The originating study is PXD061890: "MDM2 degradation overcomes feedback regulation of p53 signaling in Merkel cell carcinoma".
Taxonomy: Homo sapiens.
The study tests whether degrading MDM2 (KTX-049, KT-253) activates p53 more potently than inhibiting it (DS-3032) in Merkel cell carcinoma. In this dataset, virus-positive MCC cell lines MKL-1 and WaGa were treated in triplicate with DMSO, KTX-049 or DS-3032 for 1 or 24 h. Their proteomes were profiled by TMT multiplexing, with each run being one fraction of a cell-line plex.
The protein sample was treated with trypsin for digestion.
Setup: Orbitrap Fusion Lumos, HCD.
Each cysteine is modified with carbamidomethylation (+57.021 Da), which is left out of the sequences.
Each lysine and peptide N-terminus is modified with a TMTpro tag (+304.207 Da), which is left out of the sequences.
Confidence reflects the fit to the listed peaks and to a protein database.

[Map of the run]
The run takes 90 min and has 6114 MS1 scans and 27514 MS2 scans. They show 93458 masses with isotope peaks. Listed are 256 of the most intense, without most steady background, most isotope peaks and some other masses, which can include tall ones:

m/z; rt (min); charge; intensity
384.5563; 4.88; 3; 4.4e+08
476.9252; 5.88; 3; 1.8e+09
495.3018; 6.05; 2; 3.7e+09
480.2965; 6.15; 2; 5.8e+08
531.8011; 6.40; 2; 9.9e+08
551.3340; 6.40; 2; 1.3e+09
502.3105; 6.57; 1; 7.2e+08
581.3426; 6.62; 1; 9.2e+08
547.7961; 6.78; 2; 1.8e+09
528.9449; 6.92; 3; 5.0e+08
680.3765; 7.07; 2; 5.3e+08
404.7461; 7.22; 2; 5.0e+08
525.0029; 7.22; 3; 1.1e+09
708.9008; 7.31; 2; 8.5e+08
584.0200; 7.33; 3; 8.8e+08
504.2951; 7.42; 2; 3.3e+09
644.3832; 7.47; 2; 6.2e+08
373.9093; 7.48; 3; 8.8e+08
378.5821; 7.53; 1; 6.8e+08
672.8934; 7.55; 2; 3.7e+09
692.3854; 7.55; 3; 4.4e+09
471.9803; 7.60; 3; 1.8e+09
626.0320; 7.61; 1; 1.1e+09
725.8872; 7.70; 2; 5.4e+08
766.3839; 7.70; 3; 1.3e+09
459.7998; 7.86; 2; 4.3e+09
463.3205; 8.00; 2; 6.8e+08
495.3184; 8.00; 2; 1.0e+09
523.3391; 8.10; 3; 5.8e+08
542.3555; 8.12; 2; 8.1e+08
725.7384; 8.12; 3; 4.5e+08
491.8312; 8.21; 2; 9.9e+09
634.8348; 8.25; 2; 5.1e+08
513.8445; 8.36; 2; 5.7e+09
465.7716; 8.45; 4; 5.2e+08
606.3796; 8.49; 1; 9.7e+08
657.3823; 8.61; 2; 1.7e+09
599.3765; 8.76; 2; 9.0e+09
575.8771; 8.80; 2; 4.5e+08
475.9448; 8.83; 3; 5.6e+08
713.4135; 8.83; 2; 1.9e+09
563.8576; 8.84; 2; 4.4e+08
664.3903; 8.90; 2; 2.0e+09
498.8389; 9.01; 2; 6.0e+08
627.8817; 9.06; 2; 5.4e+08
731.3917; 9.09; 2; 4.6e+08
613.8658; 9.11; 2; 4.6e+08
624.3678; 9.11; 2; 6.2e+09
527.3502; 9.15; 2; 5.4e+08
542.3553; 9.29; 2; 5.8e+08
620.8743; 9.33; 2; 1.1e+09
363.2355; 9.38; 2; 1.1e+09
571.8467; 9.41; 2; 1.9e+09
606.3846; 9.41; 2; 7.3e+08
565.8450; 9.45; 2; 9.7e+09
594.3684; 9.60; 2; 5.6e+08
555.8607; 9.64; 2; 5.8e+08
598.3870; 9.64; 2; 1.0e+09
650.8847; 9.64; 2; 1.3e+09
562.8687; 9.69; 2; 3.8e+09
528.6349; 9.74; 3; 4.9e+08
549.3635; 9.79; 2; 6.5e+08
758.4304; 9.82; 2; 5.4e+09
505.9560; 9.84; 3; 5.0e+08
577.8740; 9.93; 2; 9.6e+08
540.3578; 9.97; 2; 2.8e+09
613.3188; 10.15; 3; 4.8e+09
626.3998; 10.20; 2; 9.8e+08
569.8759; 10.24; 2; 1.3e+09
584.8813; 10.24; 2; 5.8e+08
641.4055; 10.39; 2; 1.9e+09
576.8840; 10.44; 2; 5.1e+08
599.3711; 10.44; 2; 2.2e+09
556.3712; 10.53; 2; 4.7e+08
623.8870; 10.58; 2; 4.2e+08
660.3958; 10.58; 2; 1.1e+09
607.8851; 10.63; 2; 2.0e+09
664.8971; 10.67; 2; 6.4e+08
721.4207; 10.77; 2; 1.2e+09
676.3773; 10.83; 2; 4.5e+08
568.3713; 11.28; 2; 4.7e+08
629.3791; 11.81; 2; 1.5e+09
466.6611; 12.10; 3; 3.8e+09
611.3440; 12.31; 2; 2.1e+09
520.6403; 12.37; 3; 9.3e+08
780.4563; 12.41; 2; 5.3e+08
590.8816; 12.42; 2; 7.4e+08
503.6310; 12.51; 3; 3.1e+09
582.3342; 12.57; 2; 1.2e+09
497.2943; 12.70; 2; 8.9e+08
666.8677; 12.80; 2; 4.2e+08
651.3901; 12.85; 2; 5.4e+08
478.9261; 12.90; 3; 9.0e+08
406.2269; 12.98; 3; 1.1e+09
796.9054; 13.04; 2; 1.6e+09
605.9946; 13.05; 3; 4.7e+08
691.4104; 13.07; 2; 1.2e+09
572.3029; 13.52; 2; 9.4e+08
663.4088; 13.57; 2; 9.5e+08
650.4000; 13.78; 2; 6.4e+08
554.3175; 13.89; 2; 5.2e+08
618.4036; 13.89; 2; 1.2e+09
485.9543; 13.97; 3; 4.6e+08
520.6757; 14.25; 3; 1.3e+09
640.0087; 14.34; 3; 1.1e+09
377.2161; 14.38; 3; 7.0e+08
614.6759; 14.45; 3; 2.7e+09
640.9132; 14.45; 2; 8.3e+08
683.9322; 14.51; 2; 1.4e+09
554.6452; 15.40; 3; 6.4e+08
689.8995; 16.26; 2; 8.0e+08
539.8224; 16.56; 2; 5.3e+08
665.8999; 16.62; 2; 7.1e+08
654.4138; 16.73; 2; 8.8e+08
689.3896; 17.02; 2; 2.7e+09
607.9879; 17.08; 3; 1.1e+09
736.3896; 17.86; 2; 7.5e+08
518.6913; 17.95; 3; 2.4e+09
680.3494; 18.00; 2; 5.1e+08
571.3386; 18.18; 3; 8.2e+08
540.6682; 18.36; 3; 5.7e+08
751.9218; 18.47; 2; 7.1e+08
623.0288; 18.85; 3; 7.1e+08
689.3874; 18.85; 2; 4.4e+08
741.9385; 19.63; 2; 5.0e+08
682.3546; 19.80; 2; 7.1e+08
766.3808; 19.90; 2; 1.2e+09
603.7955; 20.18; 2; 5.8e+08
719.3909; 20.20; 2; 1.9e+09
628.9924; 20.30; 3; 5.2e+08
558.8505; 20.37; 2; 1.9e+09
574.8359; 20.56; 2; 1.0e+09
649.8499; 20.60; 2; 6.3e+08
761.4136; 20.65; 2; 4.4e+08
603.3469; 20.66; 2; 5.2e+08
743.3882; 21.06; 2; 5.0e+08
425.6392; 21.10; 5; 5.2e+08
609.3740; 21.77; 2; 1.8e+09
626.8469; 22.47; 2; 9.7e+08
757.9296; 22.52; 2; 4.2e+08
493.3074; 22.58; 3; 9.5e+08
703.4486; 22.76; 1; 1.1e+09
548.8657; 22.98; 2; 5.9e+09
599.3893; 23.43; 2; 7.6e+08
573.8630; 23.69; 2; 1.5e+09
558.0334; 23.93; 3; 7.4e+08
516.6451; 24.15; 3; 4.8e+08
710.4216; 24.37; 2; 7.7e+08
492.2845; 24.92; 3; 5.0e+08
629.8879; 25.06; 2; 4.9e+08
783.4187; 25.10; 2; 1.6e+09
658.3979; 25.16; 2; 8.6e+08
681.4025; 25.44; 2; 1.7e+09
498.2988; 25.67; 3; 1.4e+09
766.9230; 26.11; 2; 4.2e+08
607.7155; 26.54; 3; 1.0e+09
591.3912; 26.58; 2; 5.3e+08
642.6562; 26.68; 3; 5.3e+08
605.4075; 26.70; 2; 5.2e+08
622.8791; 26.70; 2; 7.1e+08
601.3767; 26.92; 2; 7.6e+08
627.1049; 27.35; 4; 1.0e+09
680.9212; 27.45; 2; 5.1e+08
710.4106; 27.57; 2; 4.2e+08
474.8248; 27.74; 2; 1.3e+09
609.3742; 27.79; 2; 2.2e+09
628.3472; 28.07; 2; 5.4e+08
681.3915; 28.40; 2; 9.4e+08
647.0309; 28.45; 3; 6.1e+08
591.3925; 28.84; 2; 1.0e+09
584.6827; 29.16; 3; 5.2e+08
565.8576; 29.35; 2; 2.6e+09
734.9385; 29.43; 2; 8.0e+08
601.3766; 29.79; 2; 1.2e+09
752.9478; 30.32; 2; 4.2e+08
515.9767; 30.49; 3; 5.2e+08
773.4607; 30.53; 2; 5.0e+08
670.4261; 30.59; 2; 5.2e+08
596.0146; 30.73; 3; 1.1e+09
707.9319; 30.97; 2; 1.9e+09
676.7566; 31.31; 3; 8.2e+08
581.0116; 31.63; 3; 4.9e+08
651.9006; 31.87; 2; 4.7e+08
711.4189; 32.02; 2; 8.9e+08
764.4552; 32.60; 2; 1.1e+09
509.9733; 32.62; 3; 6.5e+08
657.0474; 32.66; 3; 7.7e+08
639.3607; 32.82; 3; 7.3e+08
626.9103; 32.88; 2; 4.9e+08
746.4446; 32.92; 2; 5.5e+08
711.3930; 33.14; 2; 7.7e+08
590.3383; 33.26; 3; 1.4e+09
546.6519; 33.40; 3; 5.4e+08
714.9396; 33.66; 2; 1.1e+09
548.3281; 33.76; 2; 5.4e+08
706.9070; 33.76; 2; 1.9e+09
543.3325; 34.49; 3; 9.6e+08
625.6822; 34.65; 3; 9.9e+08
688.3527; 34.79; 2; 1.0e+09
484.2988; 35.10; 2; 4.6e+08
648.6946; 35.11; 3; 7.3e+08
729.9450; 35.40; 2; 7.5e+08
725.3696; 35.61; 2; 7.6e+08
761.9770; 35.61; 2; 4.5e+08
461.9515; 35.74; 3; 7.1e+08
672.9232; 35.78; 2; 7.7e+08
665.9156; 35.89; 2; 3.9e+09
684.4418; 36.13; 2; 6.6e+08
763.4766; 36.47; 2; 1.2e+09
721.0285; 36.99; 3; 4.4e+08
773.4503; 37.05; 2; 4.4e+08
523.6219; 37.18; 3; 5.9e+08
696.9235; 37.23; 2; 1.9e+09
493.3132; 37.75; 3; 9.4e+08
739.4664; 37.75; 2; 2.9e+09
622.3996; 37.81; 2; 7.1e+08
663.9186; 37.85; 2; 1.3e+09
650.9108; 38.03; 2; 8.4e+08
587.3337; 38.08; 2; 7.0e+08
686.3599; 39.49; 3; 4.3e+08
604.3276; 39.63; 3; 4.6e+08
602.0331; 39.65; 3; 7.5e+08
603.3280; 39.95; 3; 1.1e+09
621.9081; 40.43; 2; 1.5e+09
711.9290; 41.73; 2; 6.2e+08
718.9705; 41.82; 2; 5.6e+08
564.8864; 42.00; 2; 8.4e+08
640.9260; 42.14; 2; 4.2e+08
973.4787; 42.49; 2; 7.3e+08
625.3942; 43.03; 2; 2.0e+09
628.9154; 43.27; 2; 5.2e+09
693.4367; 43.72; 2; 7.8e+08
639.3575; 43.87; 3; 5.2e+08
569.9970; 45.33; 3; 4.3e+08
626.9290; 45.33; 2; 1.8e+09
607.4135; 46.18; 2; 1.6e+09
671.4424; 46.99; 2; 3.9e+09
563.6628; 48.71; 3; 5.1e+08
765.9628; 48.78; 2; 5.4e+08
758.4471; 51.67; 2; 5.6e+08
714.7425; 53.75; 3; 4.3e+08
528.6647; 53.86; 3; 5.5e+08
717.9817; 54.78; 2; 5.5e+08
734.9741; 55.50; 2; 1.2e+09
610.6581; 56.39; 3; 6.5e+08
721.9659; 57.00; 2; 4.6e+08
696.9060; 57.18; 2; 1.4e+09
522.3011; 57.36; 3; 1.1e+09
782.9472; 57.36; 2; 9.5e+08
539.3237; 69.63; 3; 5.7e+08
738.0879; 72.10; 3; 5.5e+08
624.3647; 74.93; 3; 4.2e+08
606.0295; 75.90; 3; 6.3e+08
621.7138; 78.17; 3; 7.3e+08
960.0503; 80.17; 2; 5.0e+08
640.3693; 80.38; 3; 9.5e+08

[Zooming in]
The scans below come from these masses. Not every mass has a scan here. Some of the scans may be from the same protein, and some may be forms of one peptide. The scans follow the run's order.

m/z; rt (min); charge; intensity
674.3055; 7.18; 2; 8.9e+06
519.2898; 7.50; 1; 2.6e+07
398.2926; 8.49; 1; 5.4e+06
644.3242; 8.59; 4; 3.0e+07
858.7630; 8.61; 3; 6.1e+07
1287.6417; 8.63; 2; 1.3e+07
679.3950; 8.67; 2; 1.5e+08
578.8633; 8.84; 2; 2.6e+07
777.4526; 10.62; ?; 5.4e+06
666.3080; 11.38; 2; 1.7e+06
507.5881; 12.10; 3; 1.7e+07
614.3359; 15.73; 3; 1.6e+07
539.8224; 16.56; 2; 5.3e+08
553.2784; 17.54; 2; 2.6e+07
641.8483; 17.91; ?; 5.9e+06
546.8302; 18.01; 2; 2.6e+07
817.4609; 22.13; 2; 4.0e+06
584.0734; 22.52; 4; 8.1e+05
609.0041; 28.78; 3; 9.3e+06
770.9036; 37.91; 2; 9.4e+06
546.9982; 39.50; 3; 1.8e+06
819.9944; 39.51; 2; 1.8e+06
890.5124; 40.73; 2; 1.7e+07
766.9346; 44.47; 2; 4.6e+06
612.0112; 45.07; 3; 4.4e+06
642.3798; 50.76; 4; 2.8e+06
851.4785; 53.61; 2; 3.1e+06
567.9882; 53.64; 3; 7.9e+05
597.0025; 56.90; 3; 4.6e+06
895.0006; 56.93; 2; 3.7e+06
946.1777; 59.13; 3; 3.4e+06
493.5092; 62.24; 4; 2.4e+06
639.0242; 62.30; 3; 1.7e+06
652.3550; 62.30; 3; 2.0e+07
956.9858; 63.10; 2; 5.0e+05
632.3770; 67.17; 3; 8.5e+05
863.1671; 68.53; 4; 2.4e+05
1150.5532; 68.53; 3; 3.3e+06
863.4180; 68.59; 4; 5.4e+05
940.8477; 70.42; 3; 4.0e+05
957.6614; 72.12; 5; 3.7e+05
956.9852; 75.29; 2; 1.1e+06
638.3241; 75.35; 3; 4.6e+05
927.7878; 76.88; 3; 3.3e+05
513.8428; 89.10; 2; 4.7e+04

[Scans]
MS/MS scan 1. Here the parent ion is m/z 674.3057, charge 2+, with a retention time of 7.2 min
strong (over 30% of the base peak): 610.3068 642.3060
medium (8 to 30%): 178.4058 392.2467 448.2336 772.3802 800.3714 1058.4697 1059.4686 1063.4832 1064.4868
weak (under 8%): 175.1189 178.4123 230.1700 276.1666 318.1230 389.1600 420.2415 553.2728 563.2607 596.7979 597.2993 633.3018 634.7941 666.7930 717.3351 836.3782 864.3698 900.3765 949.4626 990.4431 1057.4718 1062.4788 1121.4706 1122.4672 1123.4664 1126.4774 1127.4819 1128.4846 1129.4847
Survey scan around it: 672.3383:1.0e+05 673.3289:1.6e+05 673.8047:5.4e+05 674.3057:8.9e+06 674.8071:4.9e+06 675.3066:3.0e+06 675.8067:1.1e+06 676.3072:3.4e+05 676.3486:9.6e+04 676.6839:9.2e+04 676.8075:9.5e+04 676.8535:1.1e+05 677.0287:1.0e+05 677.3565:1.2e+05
Shortlist:
  DM(ox)AM(ox)DLCR [secure]
Peak assignments: y1 (175.1189); y3 (448.2336); y4 (563.2607); b1 (420.2415); b5 (900.3765); y2-NH3 (318.1230); y6-CH4SO (717.3351); y7-CH4SO (864.3698); b5-CH4SO (836.3782); b6-CH4SO (949.4626); a1 (392.2467); prec-CH4SO++ (642.3060)

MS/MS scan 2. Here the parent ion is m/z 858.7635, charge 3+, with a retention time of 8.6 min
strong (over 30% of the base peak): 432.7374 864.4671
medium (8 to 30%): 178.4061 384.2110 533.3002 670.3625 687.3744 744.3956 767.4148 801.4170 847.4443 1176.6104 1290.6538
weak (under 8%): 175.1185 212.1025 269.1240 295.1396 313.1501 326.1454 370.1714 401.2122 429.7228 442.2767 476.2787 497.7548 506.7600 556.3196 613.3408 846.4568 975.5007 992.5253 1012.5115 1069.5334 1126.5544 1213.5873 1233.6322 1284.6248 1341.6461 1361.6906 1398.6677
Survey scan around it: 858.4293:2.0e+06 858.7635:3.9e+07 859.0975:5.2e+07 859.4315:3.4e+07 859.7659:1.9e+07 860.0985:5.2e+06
Shortlist:
  GGGGPGGGGPGGGSAGGPSQPPGGGGPGIR [secure]
Peak assignments: y1 (175.1185); y4 (442.2767); y6 (556.3196); y7 (613.3408); y8 (670.3625); y9 (767.4148); y9++ (384.2110); y10 (864.4671); y10++ (432.7374); y11 (992.5253); y13 (1176.6104); y14 (1233.6322); y15 (1290.6538); y16 (1361.6906); b3 (476.2787); b4 (533.3002); b6 (687.3744); b7 (744.3956); b8 (801.4170); b11 (1012.5115); b12 (1069.5334); b13 (1126.5544); b14 (1213.5873); b15 (1284.6248); b16 (1341.6461); b17 (1398.6677); y10-NH3 (847.4443); y11-NH3 (975.5007); int(GGP) (212.1025); int(GGGP) (269.1240); int(PSQ-H2O) (295.1396); int(PSQ) (313.1501); int(PGGGG) (326.1454); int(GPSQ) (370.1714)

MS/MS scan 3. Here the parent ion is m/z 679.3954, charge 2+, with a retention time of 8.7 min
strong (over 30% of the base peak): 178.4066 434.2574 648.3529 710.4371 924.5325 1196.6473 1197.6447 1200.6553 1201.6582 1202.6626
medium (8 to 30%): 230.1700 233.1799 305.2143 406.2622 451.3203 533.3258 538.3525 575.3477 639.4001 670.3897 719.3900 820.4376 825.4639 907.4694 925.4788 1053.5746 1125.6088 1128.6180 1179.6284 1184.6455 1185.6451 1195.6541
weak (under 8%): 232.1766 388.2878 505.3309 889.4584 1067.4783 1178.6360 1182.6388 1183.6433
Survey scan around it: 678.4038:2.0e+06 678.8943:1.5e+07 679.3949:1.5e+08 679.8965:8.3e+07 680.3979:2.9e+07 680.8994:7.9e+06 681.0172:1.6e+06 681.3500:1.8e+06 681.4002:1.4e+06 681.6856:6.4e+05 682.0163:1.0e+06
Shortlist:
  EVDATSK [secure]
Peak assignments: y1 (451.3203); y2 (538.3525); y3 (639.4001); y4 (710.4371); y5 (825.4639); y6 (924.5325); b1 (434.2574); b2 (533.3258); b3 (648.3529); b4 (719.3900); b5 (820.4376); b6 (907.4694); b6-H2O (889.4584); a1 (406.2622); a2 (505.3309); prec-H2O++ (670.3897); whole tag (305.2143)

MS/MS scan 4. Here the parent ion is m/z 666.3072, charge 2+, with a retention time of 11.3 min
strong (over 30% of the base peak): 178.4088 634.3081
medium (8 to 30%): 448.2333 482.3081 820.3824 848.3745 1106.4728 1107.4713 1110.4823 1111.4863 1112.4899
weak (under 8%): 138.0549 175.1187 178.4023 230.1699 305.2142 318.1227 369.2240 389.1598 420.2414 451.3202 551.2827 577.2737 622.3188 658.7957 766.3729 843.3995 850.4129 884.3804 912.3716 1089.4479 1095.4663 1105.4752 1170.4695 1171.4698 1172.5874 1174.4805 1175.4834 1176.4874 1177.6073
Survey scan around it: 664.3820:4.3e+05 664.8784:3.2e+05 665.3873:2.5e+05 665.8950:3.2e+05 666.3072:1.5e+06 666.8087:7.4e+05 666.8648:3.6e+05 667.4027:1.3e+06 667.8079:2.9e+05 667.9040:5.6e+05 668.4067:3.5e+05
Relative to scan 1, the neutral mass is about 16.00 Da lighter. Shared peaks include scan 1's b1, y1 and y3. Moved by the same mass: that scan's b5 to 884.3804.
Shortlist:
  DMAM(ox)DLCR [secure]
Peak assignments: y1 (175.1187); y3 (448.2333); y7 (912.3716); b1 (420.2414); b2 (551.2827); b3 (622.3188); b5 (884.3804); y2-NH3 (318.1227); y7-CH4SO (848.3745); b5-CH4SO (820.3824); prec-CH4SO++ (634.3081); whole tag (305.2142)

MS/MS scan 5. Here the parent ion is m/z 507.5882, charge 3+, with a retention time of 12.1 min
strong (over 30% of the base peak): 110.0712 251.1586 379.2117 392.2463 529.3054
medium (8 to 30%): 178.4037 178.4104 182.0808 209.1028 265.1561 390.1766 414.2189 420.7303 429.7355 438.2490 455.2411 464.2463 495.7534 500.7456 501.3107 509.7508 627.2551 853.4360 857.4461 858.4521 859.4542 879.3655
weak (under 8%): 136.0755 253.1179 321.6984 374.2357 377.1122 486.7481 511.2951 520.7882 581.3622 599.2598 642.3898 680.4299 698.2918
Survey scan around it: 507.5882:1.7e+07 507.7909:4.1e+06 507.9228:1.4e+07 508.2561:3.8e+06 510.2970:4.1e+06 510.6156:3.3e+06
Shortlist:
  SHIDTCLHAY [secure]
Peak assignments: y1 (182.0808); y2 (253.1179); y3 (390.1766); y7 (879.3655); b1 (392.2463); b2 (529.3054); b2++ (265.1561); b3 (642.3898); b3++ (321.6984); b4++ (379.2117); b5++ (429.7355); b6++ (509.7508); b2-H2O (511.2951); b5-H2O++ (420.7303); b6-H2O++ (500.7456); a2 (501.3107); int(HA) (209.1028); int(DTC) (377.1122); imm. H (110.0712); imm. Y (136.0755)

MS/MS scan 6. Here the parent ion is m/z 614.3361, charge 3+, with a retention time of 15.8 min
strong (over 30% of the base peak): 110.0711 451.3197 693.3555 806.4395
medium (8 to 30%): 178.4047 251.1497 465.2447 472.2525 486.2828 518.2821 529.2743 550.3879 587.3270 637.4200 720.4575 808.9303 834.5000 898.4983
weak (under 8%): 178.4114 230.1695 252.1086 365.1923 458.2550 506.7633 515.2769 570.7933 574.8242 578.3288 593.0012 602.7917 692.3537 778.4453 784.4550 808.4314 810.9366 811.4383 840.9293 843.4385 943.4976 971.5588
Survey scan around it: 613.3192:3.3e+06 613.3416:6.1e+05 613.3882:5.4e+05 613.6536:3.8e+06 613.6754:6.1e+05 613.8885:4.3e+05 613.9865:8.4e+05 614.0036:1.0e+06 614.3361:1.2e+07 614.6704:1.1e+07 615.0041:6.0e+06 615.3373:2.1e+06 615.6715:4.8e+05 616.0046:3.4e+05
Shortlist:
  CLDIHNM(ox)SVK [secure]
Peak assignments: y1 (451.3197); y2 (550.3879); y3 (637.4200); y4 (784.4550); y5 (898.4983); y6++ (518.2821); y7++ (574.8242); b1 (465.2447); b2 (578.3288); b3 (693.3555); b4 (806.4395); b5 (943.4976); b5++ (472.2525); b6++ (529.2743); b7++ (602.7917); y4-CH4SO (720.4575); y5-CH4SO (834.5000); y6-CH4SO (971.5588); y6-CH4SO++ (486.2828); a4 (778.4453); prec-CH4SO+++ (593.0012); int(IH) (251.1497); int(HN) (252.1086); int(IHN) (365.1923); imm. H (110.0711)

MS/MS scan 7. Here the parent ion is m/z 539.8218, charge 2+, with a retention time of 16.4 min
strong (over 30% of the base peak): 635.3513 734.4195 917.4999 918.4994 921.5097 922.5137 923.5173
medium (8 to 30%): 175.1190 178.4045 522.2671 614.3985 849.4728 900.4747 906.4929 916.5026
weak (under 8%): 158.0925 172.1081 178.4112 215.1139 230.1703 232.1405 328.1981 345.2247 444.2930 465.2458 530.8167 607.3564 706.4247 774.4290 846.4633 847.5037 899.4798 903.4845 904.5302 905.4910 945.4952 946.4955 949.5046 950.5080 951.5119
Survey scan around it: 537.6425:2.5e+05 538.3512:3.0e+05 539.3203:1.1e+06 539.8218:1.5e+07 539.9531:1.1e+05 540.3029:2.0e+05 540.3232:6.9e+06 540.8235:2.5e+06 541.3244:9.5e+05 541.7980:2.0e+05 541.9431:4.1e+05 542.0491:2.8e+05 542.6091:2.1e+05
Shortlist:
  CGLVIGR [secure]
Peak assignments: y1 (175.1190); y2 (232.1405); y3 (345.2247); y4 (444.2930); y6 (614.3985); b1 (465.2458); b2 (522.2671); b3 (635.3513); b4 (734.4195); b5 (847.5037); b6 (904.5302); y1-NH3 (158.0925); y2-NH3 (215.1139); y3-NH3 (328.1981); a3 (607.3564); a4 (706.4247); prec-H2O++ (530.8167)

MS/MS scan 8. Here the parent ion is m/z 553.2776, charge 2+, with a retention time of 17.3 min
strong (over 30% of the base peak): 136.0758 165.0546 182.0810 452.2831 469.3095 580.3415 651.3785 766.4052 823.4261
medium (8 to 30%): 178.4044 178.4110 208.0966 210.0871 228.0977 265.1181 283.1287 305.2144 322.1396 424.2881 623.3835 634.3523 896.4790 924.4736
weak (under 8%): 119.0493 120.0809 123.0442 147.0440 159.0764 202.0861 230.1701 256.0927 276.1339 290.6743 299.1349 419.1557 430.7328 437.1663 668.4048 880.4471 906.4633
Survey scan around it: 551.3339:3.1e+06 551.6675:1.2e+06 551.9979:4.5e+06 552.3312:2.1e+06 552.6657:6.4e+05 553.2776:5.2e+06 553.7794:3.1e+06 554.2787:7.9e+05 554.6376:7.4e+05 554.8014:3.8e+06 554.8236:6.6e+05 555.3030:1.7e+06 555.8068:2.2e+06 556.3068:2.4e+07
Shortlist:
  FQADGTY [secure]
Peak assignments: y1 (182.0810); y2 (283.1287); b1 (452.2831); b2 (580.3415); b3 (651.3785); b4 (766.4052); b5 (823.4261); b6 (924.4736); y2-H2O (265.1181); y3-H2O (322.1396); y4-H2O (437.1663); b3-NH3 (634.3523); b6-H2O (906.4633); a1 (424.2881); a3 (623.3835); a6 (896.4790); int(GT) (159.0764); imm. F (120.0809); imm. Y (136.0758); whole tag (305.2144)

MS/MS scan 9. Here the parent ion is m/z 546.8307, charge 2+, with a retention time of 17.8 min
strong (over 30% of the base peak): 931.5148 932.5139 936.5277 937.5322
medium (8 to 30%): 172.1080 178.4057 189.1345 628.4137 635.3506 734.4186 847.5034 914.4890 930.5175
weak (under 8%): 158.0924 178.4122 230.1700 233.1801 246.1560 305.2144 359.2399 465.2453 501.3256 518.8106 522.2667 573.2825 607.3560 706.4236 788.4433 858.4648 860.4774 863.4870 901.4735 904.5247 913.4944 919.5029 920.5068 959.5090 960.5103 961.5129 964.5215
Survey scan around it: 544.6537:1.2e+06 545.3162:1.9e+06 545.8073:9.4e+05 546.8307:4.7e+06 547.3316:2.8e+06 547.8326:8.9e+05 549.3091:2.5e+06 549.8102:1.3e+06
Against scan 7, this peptide measures about 14.02 Da heavier. Recurring here: scan 7's b1, b2, b3, b4, b5 and b6. Shifted by that mass: scan 7's y1 to 189.1345, y2 to 246.1560, y3 to 359.2399, y6 to 628.4137.
Shortlist:
  CGLVIGR(me) [probable]
Peak assignments: y1 (189.1345); y2 (246.1560); y3 (359.2399); y6 (628.4137); b1 (465.2453); b2 (522.2667); b3 (635.3506); b4 (734.4186); b5 (847.5034); b6 (904.5247); y1-NH3 (172.1080); a3 (607.3560); a4 (706.4236); whole tag (305.2144)

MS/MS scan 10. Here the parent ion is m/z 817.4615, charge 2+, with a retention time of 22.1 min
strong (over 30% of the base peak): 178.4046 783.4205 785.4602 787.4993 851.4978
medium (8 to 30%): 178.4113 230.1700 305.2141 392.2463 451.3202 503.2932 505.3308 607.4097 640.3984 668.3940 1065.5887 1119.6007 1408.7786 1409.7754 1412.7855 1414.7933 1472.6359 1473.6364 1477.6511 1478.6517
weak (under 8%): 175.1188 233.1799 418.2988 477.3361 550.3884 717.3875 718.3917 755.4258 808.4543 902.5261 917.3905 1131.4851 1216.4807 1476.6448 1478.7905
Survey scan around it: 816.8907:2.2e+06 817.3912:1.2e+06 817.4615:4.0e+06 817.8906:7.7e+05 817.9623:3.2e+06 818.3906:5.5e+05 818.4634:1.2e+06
Shortlist:
  SIYDPM(ox)GVK [secure]
Peak assignments: y1 (451.3202); y2 (550.3884); y3 (607.4097); y5 (851.4978); b1 (392.2463); b2 (505.3308); b3 (668.3940); b4 (783.4205); y5-CH4SO (787.4993); y6-CH4SO (902.5261); y7-CH4SO (1065.5887); b8-CH4SO (1119.6007); a2 (477.3361); a3 (640.3984); a4 (755.4258); prec-CH4SO++ (785.4602); prec-H2O++ (808.4543); whole tag (305.2141)

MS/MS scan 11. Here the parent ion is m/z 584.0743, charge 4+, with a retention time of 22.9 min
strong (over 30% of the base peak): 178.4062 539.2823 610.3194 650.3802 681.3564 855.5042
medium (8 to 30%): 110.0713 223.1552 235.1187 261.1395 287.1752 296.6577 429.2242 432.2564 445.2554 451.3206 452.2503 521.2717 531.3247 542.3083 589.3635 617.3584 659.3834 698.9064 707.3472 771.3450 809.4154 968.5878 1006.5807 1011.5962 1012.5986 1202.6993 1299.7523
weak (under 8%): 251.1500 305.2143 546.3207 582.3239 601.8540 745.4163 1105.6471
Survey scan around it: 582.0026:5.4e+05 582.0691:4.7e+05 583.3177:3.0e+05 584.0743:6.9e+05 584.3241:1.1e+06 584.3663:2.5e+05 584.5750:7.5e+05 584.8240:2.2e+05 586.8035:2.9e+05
Shortlist:
  M(ox)SAAQQPPPHIPVQVVGTR [secure]
Peak assignments: y4 (432.2564); y5 (531.3247); y6 (659.3834); y8 (855.5042); y9 (968.5878); y10 (1105.6471); y11 (1202.6993); y11++ (601.8540); y12 (1299.7523); y12++ (650.3802); y13++ (698.9064); b1 (452.2503); b2 (539.2823); b3 (610.3194); b4 (681.3564); b5 (809.4154); b2-H2O (521.2717); b3-CH4SO (546.3207); b4-CH4SO (617.3584); b5-CH4SO (745.4163); a3 (582.3239); int(HI-CO) (223.1552); int(PH) (235.1187); int(HI) (251.1500); int(PPPH) (429.2242); int(PPHI) (445.2554); int(PPPHI) (542.3083); imm. H (110.0713); whole tag (305.2143)

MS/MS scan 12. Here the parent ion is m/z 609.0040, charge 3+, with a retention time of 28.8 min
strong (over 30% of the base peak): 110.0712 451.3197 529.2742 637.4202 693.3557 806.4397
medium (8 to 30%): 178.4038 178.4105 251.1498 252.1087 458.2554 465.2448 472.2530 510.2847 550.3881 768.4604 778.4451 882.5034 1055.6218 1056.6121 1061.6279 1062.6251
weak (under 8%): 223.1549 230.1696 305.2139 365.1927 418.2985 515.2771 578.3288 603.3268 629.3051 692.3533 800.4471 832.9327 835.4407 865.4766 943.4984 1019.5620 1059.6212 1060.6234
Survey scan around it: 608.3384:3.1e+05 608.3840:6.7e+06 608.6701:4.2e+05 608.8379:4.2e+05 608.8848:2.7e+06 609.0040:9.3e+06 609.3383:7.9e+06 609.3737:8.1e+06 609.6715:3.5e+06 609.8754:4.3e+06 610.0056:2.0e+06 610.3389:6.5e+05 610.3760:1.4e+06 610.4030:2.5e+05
Against scan 6, the neutral mass is about 16.00 Da lighter. Shared peaks include scan 6's b3, b4, b5, b5++, b6++, y1, y2 and y3. Moved by the same mass, divided by the ion's charge: scan 6's y4 to 768.4604, y5 to 882.5034, y6++ to 510.2847.
Shortlist:
  CLDIHNMSVK [secure]
Peak assignments: y1 (451.3197); y2 (550.3881); y3 (637.4202); y4 (768.4604); y5 (882.5034); y6 (1019.5620); y6++ (510.2847); b1 (465.2448); b2 (578.3288); b3 (693.3557); b4 (806.4397); b5 (943.4984); b5++ (472.2530); b6++ (529.2742); y5-NH3 (865.4766); b8-H2O++ (629.3051); a4 (778.4451); prec-NH3+++ (603.3268); int(IH-CO) (223.1549); int(IH) (251.1498); int(HN) (252.1087); int(IHN) (365.1927); imm. H (110.0712); whole tag (305.2139)

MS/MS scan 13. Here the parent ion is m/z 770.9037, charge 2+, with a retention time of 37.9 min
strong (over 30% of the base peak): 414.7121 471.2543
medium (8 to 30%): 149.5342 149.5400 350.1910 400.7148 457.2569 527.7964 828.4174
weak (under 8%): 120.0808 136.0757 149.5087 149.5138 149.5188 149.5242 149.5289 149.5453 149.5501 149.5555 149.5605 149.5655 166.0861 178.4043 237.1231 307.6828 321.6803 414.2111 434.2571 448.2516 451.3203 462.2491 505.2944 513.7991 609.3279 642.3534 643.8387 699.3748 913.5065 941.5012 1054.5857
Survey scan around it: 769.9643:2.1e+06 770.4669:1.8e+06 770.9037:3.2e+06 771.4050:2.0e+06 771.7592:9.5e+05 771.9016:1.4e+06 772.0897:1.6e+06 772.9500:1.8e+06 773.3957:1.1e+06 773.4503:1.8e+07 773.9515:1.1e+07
Shortlist:
  EAHGEILYSAF [secure]
Peak assignments: y1 (166.0861); y2 (237.1231); b1 (434.2571); b2 (505.2944); b3 (642.3534); b4 (699.3748); b5 (828.4174); b5++ (414.7121); b6 (941.5012); b6++ (471.2543); b7 (1054.5857); b7++ (527.7964); b8++ (609.3279); b6-H2O++ (462.2491); b9-H2O++ (643.8387); a6 (913.5065); imm. F (120.0808); imm. Y (136.0757)

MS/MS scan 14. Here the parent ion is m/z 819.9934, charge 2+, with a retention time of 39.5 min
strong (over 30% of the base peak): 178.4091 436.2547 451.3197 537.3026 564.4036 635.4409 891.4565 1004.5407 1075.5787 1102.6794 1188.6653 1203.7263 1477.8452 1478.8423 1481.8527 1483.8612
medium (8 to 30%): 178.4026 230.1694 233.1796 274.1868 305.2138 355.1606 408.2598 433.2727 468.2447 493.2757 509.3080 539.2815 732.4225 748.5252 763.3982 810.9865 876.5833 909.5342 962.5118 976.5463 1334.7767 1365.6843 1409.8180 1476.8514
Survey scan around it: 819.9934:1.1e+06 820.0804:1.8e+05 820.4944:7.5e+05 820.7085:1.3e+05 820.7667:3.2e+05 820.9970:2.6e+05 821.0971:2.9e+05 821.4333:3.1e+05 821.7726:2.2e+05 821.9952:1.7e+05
Shortlist:
  MTPEQLAIK [secure]
Peak assignments: y1 (451.3197); y2 (564.4036); y3 (635.4409); y4 (748.5252); y5 (876.5833); y7 (1102.6794); y8 (1203.7263); b1 (436.2547); b2 (537.3026); b4 (763.3982); b5 (891.4565); b6 (1004.5407); b7 (1075.5787); b8 (1188.6653); a1 (408.2598); a2 (509.3080); a6 (976.5463); prec-H2O++ (810.9865); int(PEQ) (355.1606); int(PEQL) (468.2447); int(PEQLA) (539.2815); whole tag (305.2138)

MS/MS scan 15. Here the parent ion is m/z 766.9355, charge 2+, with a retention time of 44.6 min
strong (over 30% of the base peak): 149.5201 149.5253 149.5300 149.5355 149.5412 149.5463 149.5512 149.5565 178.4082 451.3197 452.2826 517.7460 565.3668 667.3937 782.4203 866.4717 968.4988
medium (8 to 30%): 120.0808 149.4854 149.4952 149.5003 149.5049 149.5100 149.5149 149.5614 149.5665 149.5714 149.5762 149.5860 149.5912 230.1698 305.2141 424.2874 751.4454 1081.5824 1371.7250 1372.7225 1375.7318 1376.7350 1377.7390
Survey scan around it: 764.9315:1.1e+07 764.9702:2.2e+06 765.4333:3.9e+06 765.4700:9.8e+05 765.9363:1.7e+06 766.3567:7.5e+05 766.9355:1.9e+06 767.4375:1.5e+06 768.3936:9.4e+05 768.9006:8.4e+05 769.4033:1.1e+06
Shortlist:
  FIWN(deam)SEK [secure]
Peak assignments: y1 (451.3197); y3 (667.3937); y4 (782.4203); y5 (968.4988); y6 (1081.5824); b1 (452.2826); b2 (565.3668); b3 (751.4454); b4 (866.4717); a1 (424.2874); imm. F (120.0808); whole tag (305.2141)

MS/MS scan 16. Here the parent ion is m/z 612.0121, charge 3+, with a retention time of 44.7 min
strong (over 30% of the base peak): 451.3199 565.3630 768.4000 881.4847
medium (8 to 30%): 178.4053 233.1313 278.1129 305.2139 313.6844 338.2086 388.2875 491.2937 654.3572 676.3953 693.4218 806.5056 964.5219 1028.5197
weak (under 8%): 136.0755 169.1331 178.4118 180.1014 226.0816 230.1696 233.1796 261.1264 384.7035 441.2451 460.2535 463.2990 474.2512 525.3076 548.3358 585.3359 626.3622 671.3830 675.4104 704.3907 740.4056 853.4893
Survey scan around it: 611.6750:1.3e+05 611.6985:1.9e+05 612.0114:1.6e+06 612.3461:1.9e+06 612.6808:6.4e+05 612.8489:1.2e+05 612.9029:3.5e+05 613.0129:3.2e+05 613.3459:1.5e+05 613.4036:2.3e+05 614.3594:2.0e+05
Shortlist:
  WYNLM(ox)IQNK [secure]
Peak assignments: y1 (451.3199); y2 (565.3630); y3 (693.4218); y4 (806.5056); b1 (491.2937); b2 (654.3572); b3 (768.4000); b4 (881.4847); b5 (1028.5197); y2-NH3 (548.3358); y3-H2O (675.4104); y3-NH3 (676.3953); y6-NH3++ (525.3076); b5-CH4SO (964.5219); a1 (463.2990); a2 (626.3622); a3 (740.4056); a4 (853.4893); int(LM(ox)-CO) (233.1313); int(LM(ox)) (261.1264); int(YN) (278.1129); imm. Y (136.0755); whole tag (305.2139)

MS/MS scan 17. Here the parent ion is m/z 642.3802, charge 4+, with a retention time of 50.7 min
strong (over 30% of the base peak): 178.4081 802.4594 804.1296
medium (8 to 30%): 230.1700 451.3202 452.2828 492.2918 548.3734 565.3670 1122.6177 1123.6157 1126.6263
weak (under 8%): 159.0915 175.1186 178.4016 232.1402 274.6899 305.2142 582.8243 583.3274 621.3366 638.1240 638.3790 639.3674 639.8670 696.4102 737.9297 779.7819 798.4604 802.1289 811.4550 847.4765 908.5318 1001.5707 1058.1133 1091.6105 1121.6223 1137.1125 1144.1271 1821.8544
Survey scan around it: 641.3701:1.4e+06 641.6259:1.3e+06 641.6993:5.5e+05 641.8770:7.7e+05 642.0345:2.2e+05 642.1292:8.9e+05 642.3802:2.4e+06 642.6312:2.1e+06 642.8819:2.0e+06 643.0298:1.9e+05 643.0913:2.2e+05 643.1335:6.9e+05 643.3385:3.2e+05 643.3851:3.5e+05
Shortlist:
  FIWNSEKKEFLGR [secure]
Peak assignments: y1 (175.1186); y2 (232.1402); y4 (492.2918); y5 (621.3366); y10++ (908.5318); y11++ (1001.5707); y12++ (1058.1133); b1 (452.2828); b2 (565.3670); b4-H2O (847.4765); prec-NH3++++ (638.1240); imm. W (159.0915); whole tag (305.2142); prec-NH3++++ isotope (638.3790)

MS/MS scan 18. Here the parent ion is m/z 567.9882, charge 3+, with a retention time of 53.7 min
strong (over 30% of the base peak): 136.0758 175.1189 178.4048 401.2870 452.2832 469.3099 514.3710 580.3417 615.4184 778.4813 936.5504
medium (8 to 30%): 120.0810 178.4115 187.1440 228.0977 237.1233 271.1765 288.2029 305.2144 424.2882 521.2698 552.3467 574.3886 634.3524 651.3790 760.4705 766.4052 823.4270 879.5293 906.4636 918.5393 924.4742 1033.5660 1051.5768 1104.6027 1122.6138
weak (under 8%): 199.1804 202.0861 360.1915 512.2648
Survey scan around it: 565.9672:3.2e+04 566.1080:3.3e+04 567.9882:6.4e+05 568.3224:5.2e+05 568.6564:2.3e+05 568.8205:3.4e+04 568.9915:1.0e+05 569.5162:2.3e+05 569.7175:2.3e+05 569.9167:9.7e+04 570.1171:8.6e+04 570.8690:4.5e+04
Against scan 8, the neutral mass is about 596.40 Da heavier. The peaks in common include scan 8's b1, b2, b3, b4, b5 and b6. Moved by the same mass: that scan's y1 to 778.4813 (y6 here), y2 to 879.5293 (y7 here).
Shortlist:
  FQADGTYTLIIR [secure]
Peak assignments: y1 (175.1189); y2 (288.2029); y3 (401.2870); y4 (514.3710); y5 (615.4184); y6 (778.4813); y7 (879.5293); y8 (936.5504); y9 (1051.5768); y10 (1122.6138); b1 (452.2832); b2 (580.3417); b3 (651.3790); b4 (766.4052); b5 (823.4270); b6 (924.4742); y2-NH3 (271.1765); y6-H2O (760.4705); y8-H2O (918.5393); y9-H2O (1033.5660); y10-H2O (1104.6027); b3-NH3 (634.3524); b6-H2O (906.4636); a1 (424.2882); a2 (552.3467); imm. F (120.0810); imm. Y (136.0758); whole tag (305.2144)

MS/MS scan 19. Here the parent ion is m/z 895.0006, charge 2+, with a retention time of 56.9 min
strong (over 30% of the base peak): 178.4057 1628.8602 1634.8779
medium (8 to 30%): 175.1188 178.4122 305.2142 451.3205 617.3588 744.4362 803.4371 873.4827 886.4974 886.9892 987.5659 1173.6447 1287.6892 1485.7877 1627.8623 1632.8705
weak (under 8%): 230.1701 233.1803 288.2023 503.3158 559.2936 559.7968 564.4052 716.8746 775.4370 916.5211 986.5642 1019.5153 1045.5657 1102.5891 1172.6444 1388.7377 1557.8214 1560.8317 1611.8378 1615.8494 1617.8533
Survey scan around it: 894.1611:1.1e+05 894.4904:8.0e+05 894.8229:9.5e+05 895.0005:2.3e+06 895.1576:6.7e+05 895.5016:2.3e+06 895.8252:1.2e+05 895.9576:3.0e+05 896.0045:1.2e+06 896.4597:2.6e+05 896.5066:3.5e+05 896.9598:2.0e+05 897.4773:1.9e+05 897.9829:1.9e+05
Shortlist:
  PTNWIEGTQAVLR [secure]
Peak assignments: y1 (175.1188); y2 (288.2023); y7 (744.4362); y8 (873.4827); y9 (986.5642); y10 (1172.6444); b2 (503.3158); b3 (617.3588); b4 (803.4371); b5 (916.5211); b6 (1045.5657); b7 (1102.5891); prec-NH3++ (886.4974); whole tag (305.2142)

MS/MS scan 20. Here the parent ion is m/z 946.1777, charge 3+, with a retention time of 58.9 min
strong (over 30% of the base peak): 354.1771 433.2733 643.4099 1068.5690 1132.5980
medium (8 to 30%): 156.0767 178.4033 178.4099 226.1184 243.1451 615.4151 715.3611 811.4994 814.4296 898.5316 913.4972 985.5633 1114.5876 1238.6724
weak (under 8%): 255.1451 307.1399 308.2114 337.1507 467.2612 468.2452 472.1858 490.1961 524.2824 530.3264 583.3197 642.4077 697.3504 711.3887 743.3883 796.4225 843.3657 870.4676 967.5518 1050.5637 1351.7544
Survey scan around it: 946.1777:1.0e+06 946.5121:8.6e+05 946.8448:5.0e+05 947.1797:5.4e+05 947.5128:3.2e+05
Shortlist:
  QPIPASSM(ox)PQQIGIPTSSLTQVVH [secure]
Peak assignments: y1 (156.0767); y2 (255.1451); y5 (583.3197); y8 (870.4676); y10 (1068.5690); y12 (1238.6724); y13 (1351.7544); b1 (433.2733); b2 (530.3264); b3 (643.4099); b5 (811.4994); b6 (898.5316); b7 (985.5633); b8 (1132.5980); y10-H2O (1050.5637); b7-H2O (967.5518); b8-H2O (1114.5876); a3 (615.4151); int(PQ) (226.1184); int(PQQ) (354.1771); int(PQQI) (467.2612); int(PASSM(ox)) (490.1961); int(PQQIG) (524.2824)

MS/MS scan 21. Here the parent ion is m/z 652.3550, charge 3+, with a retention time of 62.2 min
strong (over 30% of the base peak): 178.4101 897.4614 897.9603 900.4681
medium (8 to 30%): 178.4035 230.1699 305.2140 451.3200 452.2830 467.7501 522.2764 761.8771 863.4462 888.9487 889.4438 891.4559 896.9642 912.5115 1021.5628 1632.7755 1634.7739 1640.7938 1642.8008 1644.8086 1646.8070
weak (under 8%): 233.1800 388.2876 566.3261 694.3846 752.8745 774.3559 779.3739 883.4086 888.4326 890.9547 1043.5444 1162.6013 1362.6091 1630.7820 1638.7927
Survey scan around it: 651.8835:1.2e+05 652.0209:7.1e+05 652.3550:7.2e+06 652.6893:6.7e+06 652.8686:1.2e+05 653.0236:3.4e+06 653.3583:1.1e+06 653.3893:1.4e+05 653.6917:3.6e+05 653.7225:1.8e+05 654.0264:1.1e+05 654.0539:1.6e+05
Shortlist:
  FNQVLDQFGEK, carrying a sodium ion in place of a proton (+21.982 Da) at an undetermined site [uncertain]
Peak assignments: y1 (451.3200); y5 (912.5115); y7 (1162.6013); b1 (452.2830); b2 (566.3261); b3 (694.3846); b6 (1043.5444); whole tag (305.2140)

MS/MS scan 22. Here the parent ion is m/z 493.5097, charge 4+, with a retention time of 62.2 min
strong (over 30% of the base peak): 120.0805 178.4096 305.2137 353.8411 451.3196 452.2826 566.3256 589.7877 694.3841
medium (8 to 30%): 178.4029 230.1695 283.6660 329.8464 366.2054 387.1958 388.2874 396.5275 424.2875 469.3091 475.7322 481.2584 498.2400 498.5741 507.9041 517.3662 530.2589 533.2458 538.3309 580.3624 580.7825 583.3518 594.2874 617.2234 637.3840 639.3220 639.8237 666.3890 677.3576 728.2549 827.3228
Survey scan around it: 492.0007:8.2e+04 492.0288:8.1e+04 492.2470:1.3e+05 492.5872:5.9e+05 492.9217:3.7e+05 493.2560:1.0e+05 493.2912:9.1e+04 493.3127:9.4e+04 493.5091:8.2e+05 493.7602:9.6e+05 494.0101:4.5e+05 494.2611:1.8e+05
Shortlist:
  FNQVLDQFGEK, carrying a calcium ion in place of two protons (+37.947 Da) at an undetermined site [probable]
Peak assignments: y1 (451.3196); y2 (580.3624); y3 (637.3840); y6++ (533.2458); y7++ (589.7877); y8++ (639.3220); b1 (452.2826); b2 (566.3256); b3 (694.3841); y7-H2O++ (580.7825); b3-NH3 (677.3576); a1 (424.2875); a2 (538.3309); a3 (666.3890); imm. F (120.0805); whole tag (305.2137); y8++ isotope (639.8237)

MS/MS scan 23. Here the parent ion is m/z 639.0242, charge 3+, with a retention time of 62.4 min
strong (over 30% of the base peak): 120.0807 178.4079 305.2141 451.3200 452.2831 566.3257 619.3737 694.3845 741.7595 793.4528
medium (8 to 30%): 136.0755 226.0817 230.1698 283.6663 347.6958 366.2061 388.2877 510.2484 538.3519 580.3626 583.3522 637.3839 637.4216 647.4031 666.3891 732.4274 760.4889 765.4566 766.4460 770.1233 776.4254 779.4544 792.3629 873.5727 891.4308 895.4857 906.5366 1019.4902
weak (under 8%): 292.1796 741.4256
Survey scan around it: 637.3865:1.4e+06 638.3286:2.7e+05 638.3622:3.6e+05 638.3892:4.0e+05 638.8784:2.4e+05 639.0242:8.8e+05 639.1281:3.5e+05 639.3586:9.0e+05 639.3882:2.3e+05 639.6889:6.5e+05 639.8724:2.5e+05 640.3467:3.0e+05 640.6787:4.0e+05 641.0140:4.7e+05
Shortlist: unknown

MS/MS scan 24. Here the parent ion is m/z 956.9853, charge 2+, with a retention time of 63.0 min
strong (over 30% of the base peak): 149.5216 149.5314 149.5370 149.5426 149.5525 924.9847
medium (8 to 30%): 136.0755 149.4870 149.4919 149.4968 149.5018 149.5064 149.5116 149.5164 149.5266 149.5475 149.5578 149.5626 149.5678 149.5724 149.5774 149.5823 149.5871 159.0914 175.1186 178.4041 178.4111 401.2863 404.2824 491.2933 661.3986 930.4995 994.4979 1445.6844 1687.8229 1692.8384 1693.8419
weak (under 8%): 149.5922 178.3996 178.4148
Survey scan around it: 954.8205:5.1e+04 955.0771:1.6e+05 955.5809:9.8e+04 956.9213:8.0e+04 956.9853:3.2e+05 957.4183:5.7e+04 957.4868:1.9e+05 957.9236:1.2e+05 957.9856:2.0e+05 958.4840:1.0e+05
Shortlist:
  VQQACEM(ox)VMDILR [uncertain]
  VQQACEMVM(ox)DILR [uncertain]
Too few site-determining ions to place the modification firmly.
Peak assignments for the first candidate: y1 (175.1186); y3 (401.2863); b1 (404.2824); y12-CH4SO (1445.6844); prec-CH4SO++ (924.9847)

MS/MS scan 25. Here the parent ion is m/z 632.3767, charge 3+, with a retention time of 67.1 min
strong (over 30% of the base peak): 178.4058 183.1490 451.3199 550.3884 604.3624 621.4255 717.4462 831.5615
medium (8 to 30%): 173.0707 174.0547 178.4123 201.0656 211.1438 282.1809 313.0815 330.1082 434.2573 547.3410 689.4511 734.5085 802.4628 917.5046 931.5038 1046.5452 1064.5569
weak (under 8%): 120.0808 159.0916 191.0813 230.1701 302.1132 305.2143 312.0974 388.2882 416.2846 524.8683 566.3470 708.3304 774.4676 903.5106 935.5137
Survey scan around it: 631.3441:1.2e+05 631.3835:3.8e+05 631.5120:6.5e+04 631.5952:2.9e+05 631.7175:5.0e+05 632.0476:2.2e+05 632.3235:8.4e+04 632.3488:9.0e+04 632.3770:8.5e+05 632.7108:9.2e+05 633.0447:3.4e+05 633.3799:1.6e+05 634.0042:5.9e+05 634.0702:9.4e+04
Shortlist: no confident match

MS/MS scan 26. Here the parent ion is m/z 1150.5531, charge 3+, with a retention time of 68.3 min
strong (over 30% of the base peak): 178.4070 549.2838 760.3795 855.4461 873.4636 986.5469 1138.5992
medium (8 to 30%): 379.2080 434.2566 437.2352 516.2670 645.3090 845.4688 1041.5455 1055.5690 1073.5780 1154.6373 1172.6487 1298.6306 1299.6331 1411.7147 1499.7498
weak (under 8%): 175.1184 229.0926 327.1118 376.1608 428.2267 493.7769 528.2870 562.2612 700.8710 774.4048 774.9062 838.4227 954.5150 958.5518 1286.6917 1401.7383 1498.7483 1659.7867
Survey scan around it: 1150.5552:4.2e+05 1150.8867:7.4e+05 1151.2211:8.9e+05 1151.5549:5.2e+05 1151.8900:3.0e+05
Shortlist:
  EDPNLISVNNFEDCSLCPSVPIEHGFR [secure]
Peak assignments: y1 (175.1184); y3 (379.2080); y4 (516.2670); y5 (645.3090); y7 (855.4461); y7++ (428.2267); y8 (954.5150); y9 (1041.5455); y10 (1138.5992); y11 (1298.6306); y12 (1411.7147); y13 (1498.7483); b1 (434.2566); b2 (549.2838); b4 (760.3795); b5 (873.4636); b6 (986.5469); b7 (1073.5780); b8 (1172.6487); b9 (1286.6917); y7-NH3 (838.4227); b7-H2O (1055.5690); b8-H2O (1154.6373); a5 (845.4688); a6 (958.5518); int(NN) (229.0926); int(NNF) (376.1608); y11 isotope (1299.6331)

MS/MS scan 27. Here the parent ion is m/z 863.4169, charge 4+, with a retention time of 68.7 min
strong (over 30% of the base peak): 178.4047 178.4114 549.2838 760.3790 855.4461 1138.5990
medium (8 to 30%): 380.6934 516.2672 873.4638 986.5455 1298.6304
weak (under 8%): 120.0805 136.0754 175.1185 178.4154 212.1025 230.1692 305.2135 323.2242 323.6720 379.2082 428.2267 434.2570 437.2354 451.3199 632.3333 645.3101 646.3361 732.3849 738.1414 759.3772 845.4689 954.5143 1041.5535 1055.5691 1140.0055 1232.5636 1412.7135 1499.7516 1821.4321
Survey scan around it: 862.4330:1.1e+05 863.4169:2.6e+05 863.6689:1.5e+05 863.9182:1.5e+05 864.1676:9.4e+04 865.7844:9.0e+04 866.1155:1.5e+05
Shortlist:
  EDPNLISVNNFEDCSLCPSVPIEHGFR via the M+1 peak [secure]
Peak assignments: y1 (175.1185); y3 (379.2082); y4 (516.2672); y5 (645.3101); y7 (855.4461); y7++ (428.2267); y8 (954.5143); y9 (1041.5535); y10 (1138.5990); y11 (1298.6304); y21++ (1232.5636); b1 (434.2570); b2 (549.2838); b3 (646.3361); b4 (760.3790); b5 (873.4638); b6 (986.5455); b7-H2O (1055.5691); a4 (732.3849); a5 (845.4689); int(PN) (212.1025); imm. F (120.0805); whole tag (305.2135)

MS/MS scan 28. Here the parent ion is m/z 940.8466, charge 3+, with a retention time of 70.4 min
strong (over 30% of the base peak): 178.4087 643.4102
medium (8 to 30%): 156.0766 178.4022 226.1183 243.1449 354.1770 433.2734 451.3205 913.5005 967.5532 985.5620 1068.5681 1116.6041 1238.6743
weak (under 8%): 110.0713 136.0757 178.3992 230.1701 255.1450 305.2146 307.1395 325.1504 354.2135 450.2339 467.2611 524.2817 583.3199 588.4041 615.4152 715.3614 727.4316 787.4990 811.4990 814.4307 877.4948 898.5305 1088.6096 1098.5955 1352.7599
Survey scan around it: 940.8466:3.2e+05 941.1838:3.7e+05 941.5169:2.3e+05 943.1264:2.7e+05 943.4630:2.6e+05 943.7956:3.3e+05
Relative to scan 20, this peptide measures about 15.99 Da lighter. The peaks in common include that scan's b5, b6, b7, y1, y2, y5, y10 and y12. Moved by the same mass: scan 20's b8 to 1116.6041.
Shortlist:
  QPIPASSMPQQIGIPTSSLTQVVH [secure]
Peak assignments: y1 (156.0766); y2 (255.1450); y3 (354.2135); y5 (583.3199); y10 (1068.5681); y12 (1238.6743); b1 (433.2734); b3 (643.4102); b5 (811.4990); b6 (898.5305); b7 (985.5620); b8 (1116.6041); b7-H2O (967.5532); b8-H2O (1098.5955); a3 (615.4152); a8 (1088.6096); int(PQ) (226.1183); int(PQQ) (354.1770); int(PQQI) (467.2611); int(PQQIG) (524.2817); imm. H (110.0713); whole tag (305.2146)

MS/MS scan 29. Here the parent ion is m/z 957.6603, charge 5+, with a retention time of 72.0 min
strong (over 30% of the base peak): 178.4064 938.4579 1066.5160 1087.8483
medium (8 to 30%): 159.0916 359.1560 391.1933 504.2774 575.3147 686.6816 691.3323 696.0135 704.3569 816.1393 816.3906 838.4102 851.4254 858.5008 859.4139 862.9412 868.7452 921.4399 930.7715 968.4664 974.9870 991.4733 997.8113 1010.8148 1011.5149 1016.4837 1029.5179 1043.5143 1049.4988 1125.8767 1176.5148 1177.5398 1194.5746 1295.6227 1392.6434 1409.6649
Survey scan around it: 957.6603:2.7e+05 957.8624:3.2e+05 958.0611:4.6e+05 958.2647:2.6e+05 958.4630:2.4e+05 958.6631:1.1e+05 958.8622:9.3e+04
Shortlist:
  QTGRPEM(ox)VVGWYHSHPGFGCWLSGVDINTQQSFEALSER via the M+1 peak [probable]
  QTGRPEMVVGW(ox)YHSHPGFGCWLSGVDINTQQSFEALSER via the M+1 peak [outside chance]
Too few site-determining ions to place the modification firmly.
Peak assignments for the first candidate: y3 (391.1933); y4 (504.2774); y5 (575.3147); y6 (704.3569); y7 (851.4254); y8 (938.4579); y9 (1066.5160); y10 (1194.5746); y11 (1295.6227); y12 (1409.6649); b12++ (862.9412); b14++ (974.9870); b15++ (1043.5143); b15+++ (696.0135); b20+++ (868.7452); b21+++ (930.7715); b22+++ (968.4664); b24+++ (1016.4837); b25+++ (1049.4988); b26+++ (1087.8483); y8-NH3 (921.4399); y10-NH3 (1177.5398); y12-NH3 (1392.6434); int(SGVD) (359.1560); imm. W (159.0916)

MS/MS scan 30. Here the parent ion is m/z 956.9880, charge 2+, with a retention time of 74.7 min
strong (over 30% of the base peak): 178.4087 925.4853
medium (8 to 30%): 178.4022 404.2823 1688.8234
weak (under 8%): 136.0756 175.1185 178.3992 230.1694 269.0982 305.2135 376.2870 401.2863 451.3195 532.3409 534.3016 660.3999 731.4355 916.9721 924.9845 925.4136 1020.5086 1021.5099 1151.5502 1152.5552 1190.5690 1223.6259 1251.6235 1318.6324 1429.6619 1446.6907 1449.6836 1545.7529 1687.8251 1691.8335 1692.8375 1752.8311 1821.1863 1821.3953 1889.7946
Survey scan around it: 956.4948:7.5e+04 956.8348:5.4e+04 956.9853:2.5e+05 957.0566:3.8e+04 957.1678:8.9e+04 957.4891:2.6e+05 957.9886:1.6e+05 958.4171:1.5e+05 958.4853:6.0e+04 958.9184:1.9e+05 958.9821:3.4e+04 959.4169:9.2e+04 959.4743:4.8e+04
Shortlist:
  VQQACEMVM(ox)DILR [probable]
Peak assignments: y1 (175.1185); y3 (401.2863); b1 (404.2823); b2 (532.3409); b3 (660.3999); b4 (731.4355); b6 (1020.5086); b7 (1151.5502); a1 (376.2870); prec-CH4SO++ (924.9845); whole tag (305.2135); b6 isotope (1021.5099); b7 isotope (1152.5552)

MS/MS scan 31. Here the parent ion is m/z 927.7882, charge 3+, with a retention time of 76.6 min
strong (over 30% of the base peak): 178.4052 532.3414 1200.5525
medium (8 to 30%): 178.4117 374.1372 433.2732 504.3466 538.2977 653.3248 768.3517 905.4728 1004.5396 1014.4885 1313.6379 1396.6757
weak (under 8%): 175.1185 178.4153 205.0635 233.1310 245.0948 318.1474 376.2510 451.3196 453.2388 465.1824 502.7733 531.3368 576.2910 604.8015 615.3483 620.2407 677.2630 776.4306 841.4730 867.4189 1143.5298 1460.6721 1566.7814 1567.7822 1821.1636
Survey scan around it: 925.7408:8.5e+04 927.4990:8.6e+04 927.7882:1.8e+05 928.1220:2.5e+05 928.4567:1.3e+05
Shortlist:
  AGVPM(diox)EVMGLM(ox)LGEFVDDYTVR [uncertain]
  AGVPMEVM(diox)GLM(ox)LGEFVDDYTVR [outside chance]
Too few site-determining ions to place the modification firmly.
Peak assignments for the first candidate: y1 (175.1185); y4 (538.2977); y5 (653.3248); y6 (768.3517); y7 (867.4189); y8 (1014.4885); y9 (1143.5298); y10 (1200.5525); y11 (1313.6379); y12 (1460.6721); b1 (376.2510); b2 (433.2732); b3 (532.3414); y12-CH4SO (1396.6757); y14-CH4SO (1566.7814); a3 (504.3466); int(GLM(ox)) (318.1474); int(PM(diox)EVM) (620.2407); int(PM(diox)EVMG) (677.2630); y14-CH4SO isotope (1567.7822)

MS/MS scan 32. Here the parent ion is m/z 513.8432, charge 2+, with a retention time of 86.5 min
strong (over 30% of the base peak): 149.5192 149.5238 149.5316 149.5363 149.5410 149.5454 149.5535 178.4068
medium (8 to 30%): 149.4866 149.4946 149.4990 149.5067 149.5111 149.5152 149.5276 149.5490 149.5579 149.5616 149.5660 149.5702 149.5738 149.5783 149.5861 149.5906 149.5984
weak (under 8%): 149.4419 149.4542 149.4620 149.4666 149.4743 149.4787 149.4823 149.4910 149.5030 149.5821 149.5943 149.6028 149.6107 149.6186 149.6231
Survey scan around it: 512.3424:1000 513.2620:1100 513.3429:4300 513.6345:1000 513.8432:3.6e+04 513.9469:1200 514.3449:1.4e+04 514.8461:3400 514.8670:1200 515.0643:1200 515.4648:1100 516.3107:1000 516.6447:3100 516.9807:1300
Shortlist: unidentified

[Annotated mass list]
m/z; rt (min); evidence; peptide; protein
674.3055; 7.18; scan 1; DM(ox)AM(ox)DLCR; PLOD3
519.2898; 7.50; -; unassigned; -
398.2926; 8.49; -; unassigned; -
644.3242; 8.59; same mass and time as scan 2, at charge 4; GGGGPGGGGPGGGSAGGPSQPPGGGGPGIR; KHSRP
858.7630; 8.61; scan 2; GGGGPGGGGPGGGSAGGPSQPPGGGGPGIR; KHSRP
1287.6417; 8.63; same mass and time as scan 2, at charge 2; GGGGPGGGGPGGGSAGGPSQPPGGGGPGIR; KHSRP
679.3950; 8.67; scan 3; EVDATSK; TASOR (or a close relative)
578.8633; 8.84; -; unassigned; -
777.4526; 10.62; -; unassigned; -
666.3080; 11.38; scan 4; DMAM(ox)DLCR; PLOD3
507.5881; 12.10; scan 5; SHIDTCLHAY; TASOR
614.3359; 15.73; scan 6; CLDIHNM(ox)SVK; PSMD3
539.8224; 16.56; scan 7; CGLVIGR; KHSRP
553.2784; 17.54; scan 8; FQADGTY; PSMD3
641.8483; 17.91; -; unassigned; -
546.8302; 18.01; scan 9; CGLVIGR(me); KHSRP
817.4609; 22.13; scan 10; SIYDPM(ox)GVK; TASOR
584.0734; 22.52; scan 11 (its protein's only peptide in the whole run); M(ox)SAAQQPPPHIPVQVVGTR; PHC1 (rests on one peptide)
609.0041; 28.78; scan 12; CLDIHNMSVK; PSMD3
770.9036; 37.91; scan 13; EAHGEILYSAF; ALDH5A1
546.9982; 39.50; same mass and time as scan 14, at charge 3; MTPEQLAIK; PSMD14
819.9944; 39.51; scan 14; MTPEQLAIK; PSMD14
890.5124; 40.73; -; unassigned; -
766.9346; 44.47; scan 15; FIWN(deam)SEK; ATP1B1
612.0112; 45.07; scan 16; WYNLM(ox)IQNK; ALDH5A1
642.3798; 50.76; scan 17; FIWNSEKKEFLGR; ATP1B1
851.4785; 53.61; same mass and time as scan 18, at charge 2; FQADGTYTLIIR; PSMD3
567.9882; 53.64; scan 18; FQADGTYTLIIR; PSMD3
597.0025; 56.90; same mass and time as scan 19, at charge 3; PTNWIEGTQAVLR; NECTIN1
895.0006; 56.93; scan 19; PTNWIEGTQAVLR; NECTIN1
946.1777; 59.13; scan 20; QPIPASSM(ox)PQQIGIPTSSLTQVVH; WNK1
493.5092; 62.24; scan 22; FNQVLDQFGEK with a calcium ion in place of two protons (+37.947 Da) (unlocalised); PSMD3
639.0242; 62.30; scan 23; unassigned; -
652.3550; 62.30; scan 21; FNQVLDQFGEK + a sodium ion in place of a proton (+21.982 Da) (site open) (only a guess); PSMD3, if the peptide is right
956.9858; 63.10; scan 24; VQQACEM(ox)VMDILR (site uncertain); KHSRP
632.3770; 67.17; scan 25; unassigned; -
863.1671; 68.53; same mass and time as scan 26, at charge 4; EDPNLISVNNFEDCSLCPSVPIEHGFR; TASOR
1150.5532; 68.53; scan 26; EDPNLISVNNFEDCSLCPSVPIEHGFR; TASOR
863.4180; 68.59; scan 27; EDPNLISVNNFEDCSLCPSVPIEHGFR via the M+1 peak; TASOR
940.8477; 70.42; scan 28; QPIPASSMPQQIGIPTSSLTQVVH; WNK1
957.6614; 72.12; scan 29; QTGRPEM(ox)VVGWYHSHPGFGCWLSGVDINTQQSFEALSER via the M+1 peak (site uncertain); PSMD14
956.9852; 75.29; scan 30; VQQACEMVM(ox)DILR; KHSRP
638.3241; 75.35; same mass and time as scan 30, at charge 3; VQQACEMVM(ox)DILR; KHSRP
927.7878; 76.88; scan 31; AGVPM(diox)EVMGLM(ox)LGEFVDDYTVR (site uncertain); PSMD14
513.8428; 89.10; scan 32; unassigned; -

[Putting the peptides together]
- Scans 2, 7, 9, 24 and 30: 3 peptides of Far upstream element-binding protein 2 (KHSRP, Q92945). These scans cover residues 41-70, 292-304 and 436-442 of its 711 residues.
- Scans 3, 5, 10, 26 and 27: 4 peptides of Protein TASOR (TASOR, Q9UK61). These scans cover residues 250-258, 596-605, 847-853 and 873-899 of its 1670 residues. 1 of the peptides could also come from a close relative.
- Scans 6, 8, 12, 18 and 22: 4 peptides of 26S proteasome non-ATPase regulatory subunit 3 (PSMD3, O43242). These scans cover residues 375-397 and 483-492 of its 534 residues. Scan 21 may belong here too.
- Scans 13 and 16: 2 peptides of Succinate-semialdehyde dehydrogenase, mitochondrial (ALDH5A1, P51649). These scans cover residues 127-135 and 152-162 of its 535 residues.
- Scans 14, 29 and 31: 3 peptides of 26S proteasome non-ATPase regulatory subunit 14 (PSMD14, O00487). These scans cover residues 47-68, 101-139 and 265-273 of its 310 residues.
- Scans 15 and 17: 2 peptides of Sodium/potassium-transporting ATPase subunit beta-1 (ATP1B1, P05026). These scans cover residues 15-27 of its 303 residues.